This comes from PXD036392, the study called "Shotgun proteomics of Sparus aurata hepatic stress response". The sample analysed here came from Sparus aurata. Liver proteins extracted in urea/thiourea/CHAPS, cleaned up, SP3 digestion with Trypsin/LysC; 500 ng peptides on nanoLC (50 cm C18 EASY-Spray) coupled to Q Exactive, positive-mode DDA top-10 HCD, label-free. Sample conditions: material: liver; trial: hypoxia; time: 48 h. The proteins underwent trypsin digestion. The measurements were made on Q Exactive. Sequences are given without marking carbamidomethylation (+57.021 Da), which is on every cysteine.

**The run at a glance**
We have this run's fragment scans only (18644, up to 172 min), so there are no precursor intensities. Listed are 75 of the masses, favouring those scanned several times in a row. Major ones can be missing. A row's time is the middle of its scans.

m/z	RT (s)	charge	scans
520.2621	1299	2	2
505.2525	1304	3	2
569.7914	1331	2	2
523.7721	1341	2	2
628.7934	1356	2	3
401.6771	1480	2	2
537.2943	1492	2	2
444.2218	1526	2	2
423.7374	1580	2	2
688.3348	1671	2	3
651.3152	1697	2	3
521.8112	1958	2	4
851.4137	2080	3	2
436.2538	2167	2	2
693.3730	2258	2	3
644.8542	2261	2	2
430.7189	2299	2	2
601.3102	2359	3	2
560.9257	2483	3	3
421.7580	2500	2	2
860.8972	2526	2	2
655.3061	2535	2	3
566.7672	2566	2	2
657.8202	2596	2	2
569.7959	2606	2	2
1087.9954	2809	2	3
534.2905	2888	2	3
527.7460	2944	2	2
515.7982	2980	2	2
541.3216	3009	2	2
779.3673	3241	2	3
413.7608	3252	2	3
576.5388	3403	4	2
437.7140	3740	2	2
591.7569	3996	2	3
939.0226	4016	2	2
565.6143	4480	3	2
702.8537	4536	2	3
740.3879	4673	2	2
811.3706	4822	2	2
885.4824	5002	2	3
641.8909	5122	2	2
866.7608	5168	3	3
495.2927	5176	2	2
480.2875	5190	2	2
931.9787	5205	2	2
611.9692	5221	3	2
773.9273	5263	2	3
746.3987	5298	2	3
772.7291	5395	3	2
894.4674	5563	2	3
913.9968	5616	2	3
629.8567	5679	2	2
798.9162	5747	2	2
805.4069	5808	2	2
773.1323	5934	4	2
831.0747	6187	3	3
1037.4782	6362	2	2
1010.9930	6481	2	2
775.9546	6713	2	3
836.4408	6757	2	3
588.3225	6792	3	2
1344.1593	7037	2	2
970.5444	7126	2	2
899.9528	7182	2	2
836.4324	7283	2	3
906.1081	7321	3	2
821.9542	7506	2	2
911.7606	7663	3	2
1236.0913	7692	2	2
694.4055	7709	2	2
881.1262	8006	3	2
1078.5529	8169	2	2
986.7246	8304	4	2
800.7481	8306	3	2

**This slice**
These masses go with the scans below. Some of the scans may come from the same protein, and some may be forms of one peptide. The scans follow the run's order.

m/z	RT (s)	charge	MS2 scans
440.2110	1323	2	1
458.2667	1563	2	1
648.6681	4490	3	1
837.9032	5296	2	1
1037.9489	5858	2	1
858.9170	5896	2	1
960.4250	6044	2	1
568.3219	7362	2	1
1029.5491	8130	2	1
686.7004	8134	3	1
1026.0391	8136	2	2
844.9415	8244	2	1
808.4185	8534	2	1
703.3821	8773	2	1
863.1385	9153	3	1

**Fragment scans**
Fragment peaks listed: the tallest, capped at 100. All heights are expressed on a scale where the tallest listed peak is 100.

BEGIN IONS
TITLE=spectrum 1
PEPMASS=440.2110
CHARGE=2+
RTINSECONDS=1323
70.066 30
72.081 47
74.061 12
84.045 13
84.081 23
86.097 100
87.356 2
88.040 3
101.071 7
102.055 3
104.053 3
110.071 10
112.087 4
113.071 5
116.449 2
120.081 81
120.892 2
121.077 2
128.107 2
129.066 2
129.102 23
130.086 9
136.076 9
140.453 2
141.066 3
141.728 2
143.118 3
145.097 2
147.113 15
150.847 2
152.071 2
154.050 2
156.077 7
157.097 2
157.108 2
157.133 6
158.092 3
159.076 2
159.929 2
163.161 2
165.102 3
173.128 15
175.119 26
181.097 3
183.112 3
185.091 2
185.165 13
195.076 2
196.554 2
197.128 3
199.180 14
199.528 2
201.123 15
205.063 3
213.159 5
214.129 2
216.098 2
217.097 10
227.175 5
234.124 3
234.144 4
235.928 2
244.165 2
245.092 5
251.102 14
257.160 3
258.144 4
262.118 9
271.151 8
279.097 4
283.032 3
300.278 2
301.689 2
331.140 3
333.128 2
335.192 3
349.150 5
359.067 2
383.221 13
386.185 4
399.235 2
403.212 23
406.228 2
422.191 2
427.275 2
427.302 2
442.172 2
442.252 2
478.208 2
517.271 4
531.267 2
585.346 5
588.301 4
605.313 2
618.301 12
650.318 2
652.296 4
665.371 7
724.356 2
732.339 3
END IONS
Assignment: FNSQPMR 0.95
Source protein: Vitellogenin domain-containing protein (apobb.1, A0A671W882)
Peak identities:
m/z 70.066: imm(P)
m/z 84.045: imm(Q-NH3)
m/z 101.071: imm(Q)
m/z 104.053: imm(M)
m/z 112.087: imm(R-NH3)
m/z 120.081: imm(F)
m/z 157.108: y1-H2O
m/z 158.092: y1-NH3
m/z 175.119: y1
m/z 234.124: a2
m/z 245.092: b2-NH3
m/z 262.118: b2
m/z 331.140: b3-H2O
m/z 349.150: b3
m/z 386.185: y3-NH3
m/z 403.212: y3
m/z 531.267: y4
m/z 618.301: y5
m/z 732.339: y6

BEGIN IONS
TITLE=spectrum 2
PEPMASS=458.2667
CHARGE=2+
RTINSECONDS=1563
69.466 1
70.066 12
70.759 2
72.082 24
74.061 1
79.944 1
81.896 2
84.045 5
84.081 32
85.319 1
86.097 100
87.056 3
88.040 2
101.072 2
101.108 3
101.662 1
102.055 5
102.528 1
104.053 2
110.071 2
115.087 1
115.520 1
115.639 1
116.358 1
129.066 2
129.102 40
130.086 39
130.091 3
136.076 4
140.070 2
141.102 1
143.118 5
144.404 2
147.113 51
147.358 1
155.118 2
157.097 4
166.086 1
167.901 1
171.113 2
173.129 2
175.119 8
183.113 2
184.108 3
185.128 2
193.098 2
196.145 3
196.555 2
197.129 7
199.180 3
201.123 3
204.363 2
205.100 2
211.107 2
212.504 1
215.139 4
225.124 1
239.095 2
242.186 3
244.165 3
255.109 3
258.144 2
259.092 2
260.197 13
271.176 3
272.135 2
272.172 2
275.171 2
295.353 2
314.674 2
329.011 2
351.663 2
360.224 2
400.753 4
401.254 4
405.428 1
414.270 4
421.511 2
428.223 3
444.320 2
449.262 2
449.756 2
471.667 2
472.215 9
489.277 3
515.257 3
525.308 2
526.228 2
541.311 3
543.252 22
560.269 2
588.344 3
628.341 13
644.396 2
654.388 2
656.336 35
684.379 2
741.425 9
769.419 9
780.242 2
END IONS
Assignment: DRAEALLK 0.95
Source protein: Transketolase (TKTL2, A0A671UQV0)
Peak identities:
m/z 84.045: imm(E-H2O)
m/z 84.081: imm(K-NH3)
m/z 86.097: imm(L/I)
m/z 88.040: a1
m/z 101.108: imm(K)
m/z 102.055: imm(E)
m/z 129.102: y1-H2O
m/z 130.086: y1-NH3
m/z 147.113: y1
m/z 185.128: internal AL
m/z 242.186: y2-H2O
m/z 255.109: b2-NH3
m/z 260.197: y2
m/z 272.135: b2
m/z 400.753: y7++
m/z 401.254: y7++ 13C
m/z 428.223: internal RAEA
m/z 444.320: y4
m/z 449.262: precursor-H2O++
m/z 449.756: precursor-NH3++
m/z 472.215: b4
m/z 515.257: a5
m/z 526.228: b5-NH3
m/z 543.252: b5
m/z 628.341: a6
m/z 644.396: y6
m/z 656.336: b6
m/z 741.425: a7
m/z 769.419: b7

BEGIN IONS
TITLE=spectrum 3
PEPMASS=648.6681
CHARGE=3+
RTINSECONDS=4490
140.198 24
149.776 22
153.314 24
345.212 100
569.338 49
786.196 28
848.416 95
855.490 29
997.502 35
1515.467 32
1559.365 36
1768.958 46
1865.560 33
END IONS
Assignment: IRDALQGNEVGSIMDPTK 0.60
Source protein: Vitellogenin domain-containing protein (apobb.1, A0A671W882), if the peptide is right
Peak identities:
m/z 345.212: y3
m/z 569.338: b5
m/z 848.416: y8
m/z 997.502: b9

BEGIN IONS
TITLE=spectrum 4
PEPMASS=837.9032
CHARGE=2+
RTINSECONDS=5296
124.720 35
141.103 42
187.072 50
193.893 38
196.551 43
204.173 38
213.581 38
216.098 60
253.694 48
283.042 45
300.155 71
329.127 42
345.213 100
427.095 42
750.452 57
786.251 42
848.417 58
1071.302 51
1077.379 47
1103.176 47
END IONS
Assignment: DALQGNEVGSIMDPTK 0.90
Source protein: Vitellogenin domain-containing protein (apobb.1, A0A671W882)
Peak identities:
m/z 187.072: b2
m/z 300.155: b3
m/z 345.213: y3
m/z 848.417: y8

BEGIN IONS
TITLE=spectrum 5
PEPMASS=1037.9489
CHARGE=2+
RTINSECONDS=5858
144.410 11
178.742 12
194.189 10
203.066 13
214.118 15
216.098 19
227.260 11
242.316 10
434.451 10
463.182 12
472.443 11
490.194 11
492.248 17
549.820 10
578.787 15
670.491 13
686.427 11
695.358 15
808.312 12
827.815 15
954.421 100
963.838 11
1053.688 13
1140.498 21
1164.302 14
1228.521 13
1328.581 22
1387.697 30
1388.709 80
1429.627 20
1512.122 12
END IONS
Assignment: SDVNTETTSWPYSDMVDK 0.90
Source protein: Vitellogenin domain-containing protein (apobb.1, A0A671W882)
Peak identities:
m/z 203.066: b2
m/z 463.182: internal PYSD
m/z 492.248: y4
m/z 954.421: y8
m/z 1140.498: y9
m/z 1328.581: y11
m/z 1429.627: y12

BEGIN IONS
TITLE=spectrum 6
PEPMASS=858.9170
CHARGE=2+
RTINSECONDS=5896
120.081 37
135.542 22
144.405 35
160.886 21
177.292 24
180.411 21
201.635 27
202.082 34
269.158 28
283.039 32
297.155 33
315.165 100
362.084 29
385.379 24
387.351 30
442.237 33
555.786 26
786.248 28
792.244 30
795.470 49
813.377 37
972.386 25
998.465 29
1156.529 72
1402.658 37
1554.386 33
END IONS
Assignment: NSLFVASGQGSLYDMK 0.90
Source protein: Vitellogenin domain-containing protein (apobb.1, A0A671W882)
Peak identities:
m/z 120.081: imm(F)
m/z 202.082: b2
m/z 297.155: b3-H2O
m/z 315.165: b3
m/z 813.377: y7
m/z 998.465: y9
m/z 1156.529: y11
m/z 1402.658: y13

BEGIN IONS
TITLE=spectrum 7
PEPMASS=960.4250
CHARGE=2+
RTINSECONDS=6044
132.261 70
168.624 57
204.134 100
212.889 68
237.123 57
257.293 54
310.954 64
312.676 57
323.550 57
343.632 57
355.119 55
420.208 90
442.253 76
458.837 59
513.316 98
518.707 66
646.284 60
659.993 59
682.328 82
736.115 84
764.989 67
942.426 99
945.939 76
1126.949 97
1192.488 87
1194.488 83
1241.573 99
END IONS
Assignment: YTGNNEADLFNFNTN(deam)GK 0.75
Source protein: Vitellogenin domain-containing protein (apobb.1, A0A671W882), if the peptide is right
Peak identities:
m/z 204.134: y2
m/z 237.123: a2
m/z 420.208: y4
m/z 942.426: y8
m/z 1241.573: y11

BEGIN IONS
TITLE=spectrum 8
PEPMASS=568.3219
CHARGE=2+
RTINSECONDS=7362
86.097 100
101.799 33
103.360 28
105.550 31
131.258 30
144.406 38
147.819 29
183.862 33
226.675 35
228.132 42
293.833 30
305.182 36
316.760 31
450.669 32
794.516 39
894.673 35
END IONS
Assignment: LNIFETLTGK 0.60
Source protein: Vitellogenin domain-containing protein (apobb.1, A0A671W882), if the peptide is right
Peak identities:
m/z 86.097: imm(L/I)
m/z 228.132: b2
m/z 305.182: y3

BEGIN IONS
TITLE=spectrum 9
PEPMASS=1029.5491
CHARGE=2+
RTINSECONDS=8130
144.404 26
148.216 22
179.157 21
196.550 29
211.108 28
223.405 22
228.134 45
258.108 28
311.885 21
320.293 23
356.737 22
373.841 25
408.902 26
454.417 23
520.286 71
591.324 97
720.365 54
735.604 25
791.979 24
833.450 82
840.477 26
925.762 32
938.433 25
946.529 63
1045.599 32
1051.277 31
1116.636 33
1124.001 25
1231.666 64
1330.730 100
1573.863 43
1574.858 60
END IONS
Assignment: VQEQGSVVDAVILEAPFTR 0.99
Source protein: AB hydrolase-1 domain-containing protein (A0A671WL38)
Peak identities:
m/z 211.108: b2-NH3
m/z 228.134: b2
m/z 258.108: internal QE
m/z 520.286: y4
m/z 591.324: y5
m/z 720.365: y6
m/z 833.450: y7
m/z 946.529: y8
m/z 1045.599: y9
m/z 1116.636: y10
m/z 1231.666: y11
m/z 1330.730: y12
m/z 1573.863: y15
m/z 1574.858: y15 13C

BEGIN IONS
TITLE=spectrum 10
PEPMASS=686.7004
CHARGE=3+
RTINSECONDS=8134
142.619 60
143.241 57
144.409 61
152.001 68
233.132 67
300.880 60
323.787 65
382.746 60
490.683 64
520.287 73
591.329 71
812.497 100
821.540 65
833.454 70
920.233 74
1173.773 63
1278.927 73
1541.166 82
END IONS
Same neutral mass as scan 9, in a different charge state and at about the same time. Shared peaks include scan 9's y4, y5 and y7.
Assignment: VQEQGSVVDAVILEAPFTR 0.60
Source protein: AB hydrolase-1 domain-containing protein (A0A671WL38), if the peptide is right
Peak identities:
m/z 520.287: y4
m/z 591.329: y5
m/z 833.454: y7

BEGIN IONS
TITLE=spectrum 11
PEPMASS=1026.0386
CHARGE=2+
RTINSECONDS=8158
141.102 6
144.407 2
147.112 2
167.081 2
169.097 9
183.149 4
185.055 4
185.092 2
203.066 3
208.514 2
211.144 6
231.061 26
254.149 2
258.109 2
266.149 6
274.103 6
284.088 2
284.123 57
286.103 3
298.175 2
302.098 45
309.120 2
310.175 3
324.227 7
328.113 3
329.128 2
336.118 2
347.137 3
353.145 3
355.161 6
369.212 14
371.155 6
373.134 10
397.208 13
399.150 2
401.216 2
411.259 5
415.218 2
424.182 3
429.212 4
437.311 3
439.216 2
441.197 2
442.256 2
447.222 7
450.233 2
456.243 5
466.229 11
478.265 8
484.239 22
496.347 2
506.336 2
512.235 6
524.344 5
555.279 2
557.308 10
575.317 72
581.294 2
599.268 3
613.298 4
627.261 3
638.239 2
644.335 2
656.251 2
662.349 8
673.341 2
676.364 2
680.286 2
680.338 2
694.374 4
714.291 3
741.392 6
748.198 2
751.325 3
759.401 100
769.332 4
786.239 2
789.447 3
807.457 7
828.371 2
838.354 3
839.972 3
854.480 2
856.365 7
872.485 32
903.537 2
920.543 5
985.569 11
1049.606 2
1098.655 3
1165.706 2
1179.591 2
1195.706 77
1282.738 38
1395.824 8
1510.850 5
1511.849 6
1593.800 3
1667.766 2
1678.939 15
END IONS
Assignment: DDAAPADLSPILLPSPPAYK 0.99
Source protein: Transketolase (TKTL2, A0A671UQV0)
Peak identities:
m/z 141.102: internal AP-CO
m/z 147.112: y1
m/z 167.081: internal SP-H2O
m/z 169.097: internal AP
m/z 183.149: internal PI-CO
m/z 185.092: internal SP
m/z 203.066: a2
m/z 211.144: internal PI
m/z 231.061: b2
m/z 258.109: internal DAA
m/z 266.149: internal PPA
m/z 274.103: a3
m/z 284.088: b3-H2O
m/z 284.123: internal PAD
m/z 298.175: internal LSP
m/z 302.098: b3
m/z 310.175: y2
m/z 324.227: internal PIL
m/z 355.161: internal DAAP
m/z 373.134: b4
m/z 397.208: internal PADL
m/z 411.259: internal LSPI
m/z 429.212: internal PPAY
m/z 437.311: internal PILL
m/z 450.233: internal PSPPA
m/z 478.265: y4
m/z 484.239: internal PADLS
m/z 575.317: y5
m/z 581.294: internal PADLSP
m/z 613.298: internal PSPPAY
m/z 638.239: b7-H2O
m/z 644.335: y6-H2O
m/z 656.251: b7
m/z 662.349: y6
m/z 741.392: y7-H2O
m/z 751.325: b8-H2O
m/z 759.401: y7
m/z 769.332: b8
m/z 828.371: a9
m/z 838.354: b9-H2O
m/z 839.972: y16++
m/z 854.480: y8-H2O
m/z 856.365: b9
m/z 872.485: y8
m/z 985.569: y9
m/z 1098.655: y10
m/z 1179.591: b12
m/z 1195.706: y11
m/z 1282.738: y12
m/z 1395.824: y13
m/z 1510.850: y14
m/z 1511.849: y14 13C
m/z 1678.939: y16

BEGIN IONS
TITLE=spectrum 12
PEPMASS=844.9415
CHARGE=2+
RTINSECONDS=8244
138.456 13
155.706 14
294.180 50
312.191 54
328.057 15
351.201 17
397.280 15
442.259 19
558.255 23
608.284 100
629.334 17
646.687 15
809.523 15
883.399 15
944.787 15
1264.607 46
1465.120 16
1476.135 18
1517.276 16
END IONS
Assignment: LPTIPSELMVPCFGK 0.90
Source protein: Vitellogenin domain-containing protein (apobb.1, A0A671W882)
Peak identities:
m/z 294.180: b3-H2O
m/z 312.191: b3
m/z 351.201: y3
m/z 608.284: y5
m/z 1264.607: y11

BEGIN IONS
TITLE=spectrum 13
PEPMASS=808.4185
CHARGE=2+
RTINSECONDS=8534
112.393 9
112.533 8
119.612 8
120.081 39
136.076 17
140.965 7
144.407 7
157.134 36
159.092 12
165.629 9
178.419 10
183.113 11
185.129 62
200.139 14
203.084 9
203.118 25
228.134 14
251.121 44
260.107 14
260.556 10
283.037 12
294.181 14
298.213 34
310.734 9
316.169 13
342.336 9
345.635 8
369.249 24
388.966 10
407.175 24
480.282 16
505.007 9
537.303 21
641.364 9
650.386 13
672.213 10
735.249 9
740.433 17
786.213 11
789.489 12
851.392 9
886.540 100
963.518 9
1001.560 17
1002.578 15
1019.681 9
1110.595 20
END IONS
Assignment: FMQVFQNAINYLK 0.90
Source protein: Vitellogenin domain-containing protein (apobb.1, A0A671W882)
Peak identities:
m/z 120.081: imm(F)
m/z 136.076: imm(Y)
m/z 251.121: a2
m/z 407.175: b3
m/z 537.303: y4
m/z 650.386: y5
m/z 963.518: y8
m/z 1110.595: y9
Probably co-isolated: AILAMLDPPVIYAVK, 2+, precursor 807.47. Ions: b2 185.129, b3 298.213, b4 369.249, y4 480.282, y7 789.489, y8 886.540, y9 1001.560

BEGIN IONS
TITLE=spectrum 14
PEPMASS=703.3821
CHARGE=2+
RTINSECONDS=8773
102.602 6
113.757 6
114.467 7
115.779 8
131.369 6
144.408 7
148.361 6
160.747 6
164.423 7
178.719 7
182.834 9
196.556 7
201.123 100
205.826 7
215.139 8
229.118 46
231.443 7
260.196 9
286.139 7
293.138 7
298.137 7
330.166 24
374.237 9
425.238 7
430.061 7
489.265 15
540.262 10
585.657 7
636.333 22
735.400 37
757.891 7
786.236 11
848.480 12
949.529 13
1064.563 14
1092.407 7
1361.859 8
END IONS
Assignment: DIIDTLVFDNLK 0.99
Source protein: Vitellogenin domain-containing protein (apobb.1, A0A671W882)
Peak identities:
m/z 201.123: a2
m/z 215.139: internal TL
m/z 229.118: b2
m/z 260.196: y2
m/z 330.166: internal IDT
m/z 374.237: y3
m/z 489.265: y4
m/z 540.262: b5-H2O
m/z 636.333: y5
m/z 735.400: y6
m/z 848.480: y7
m/z 949.529: y8
m/z 1064.563: y9

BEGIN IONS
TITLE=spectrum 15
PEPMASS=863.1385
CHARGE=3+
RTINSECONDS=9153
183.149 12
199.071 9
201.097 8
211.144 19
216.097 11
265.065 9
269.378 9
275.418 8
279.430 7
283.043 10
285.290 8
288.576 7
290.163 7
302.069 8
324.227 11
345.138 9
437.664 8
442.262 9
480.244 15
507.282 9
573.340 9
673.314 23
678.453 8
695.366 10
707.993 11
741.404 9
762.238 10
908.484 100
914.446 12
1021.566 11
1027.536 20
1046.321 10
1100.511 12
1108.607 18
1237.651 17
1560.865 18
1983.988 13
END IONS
Assignment: NTESQIIQLPLIESLPAFLEGFK 0.90
Source protein: Vitellogenin domain-containing protein (apobb.1, A0A671W882)
Peak identities:
m/z 183.149: internal LP-CO
m/z 199.071: b2-NH3
m/z 211.144: internal LP
m/z 216.097: b2
m/z 324.227: internal LPL
m/z 345.138: b3
m/z 442.262: internal SQII
m/z 480.244: y4
m/z 673.314: b6
m/z 908.484: y8
m/z 914.446: b8
m/z 1021.566: y9
m/z 1027.536: b9
m/z 1108.607: y10
m/z 1237.651: y11
m/z 1560.865: y14

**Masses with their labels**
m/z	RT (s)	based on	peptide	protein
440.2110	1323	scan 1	FNSQPMR	apobb.1
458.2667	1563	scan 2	DRAEALLK	TKTL2
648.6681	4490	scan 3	IRDALQGNEVGSIMDPTK (uncertain)	apobb.1, if the peptide is right
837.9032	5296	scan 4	DALQGNEVGSIMDPTK	apobb.1
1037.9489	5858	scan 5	SDVNTETTSWPYSDMVDK	apobb.1
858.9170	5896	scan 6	NSLFVASGQGSLYDMK	apobb.1
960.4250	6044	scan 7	YTGNNEADLFNFNTN(deam)GK (uncertain)	apobb.1, if the peptide is right
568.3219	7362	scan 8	LNIFETLTGK (uncertain)	apobb.1, if the peptide is right
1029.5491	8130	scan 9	VQEQGSVVDAVILEAPFTR	AB hydrolase-1 domain-containing protein (A0A671WL38)
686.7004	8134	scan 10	VQEQGSVVDAVILEAPFTR (uncertain)	AB hydrolase-1 domain-containing protein (A0A671WL38), if the peptide is right
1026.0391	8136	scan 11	DDAAPADLSPILLPSPPAYK	TKTL2
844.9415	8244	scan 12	LPTIPSELMVPCFGK	apobb.1
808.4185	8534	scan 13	FMQVFQNAINYLK	apobb.1
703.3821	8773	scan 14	DIIDTLVFDNLK	apobb.1
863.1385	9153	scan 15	NTESQIIQLPLIESLPAFLEGFK	apobb.1

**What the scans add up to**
- Scans 1, 4, 5, 6, 12, 13, 14 and 15: 8 peptides of Vitellogenin domain-containing protein (apobb.1, A0A671W882). These scans cover residues 592-607, 1144-1161, 1790-1796, 1944-1966, 2257-2269, 2362-2373, 2579-2593 and 2832-2847 of its 3768 residues. Scans 3, 7 and 8 may belong here too.
- Scans 2 and 11: 2 peptides of Transketolase (TKTL2, A0A671UQV0). These scans cover residues 268-275 and 295-314 of its 626 residues.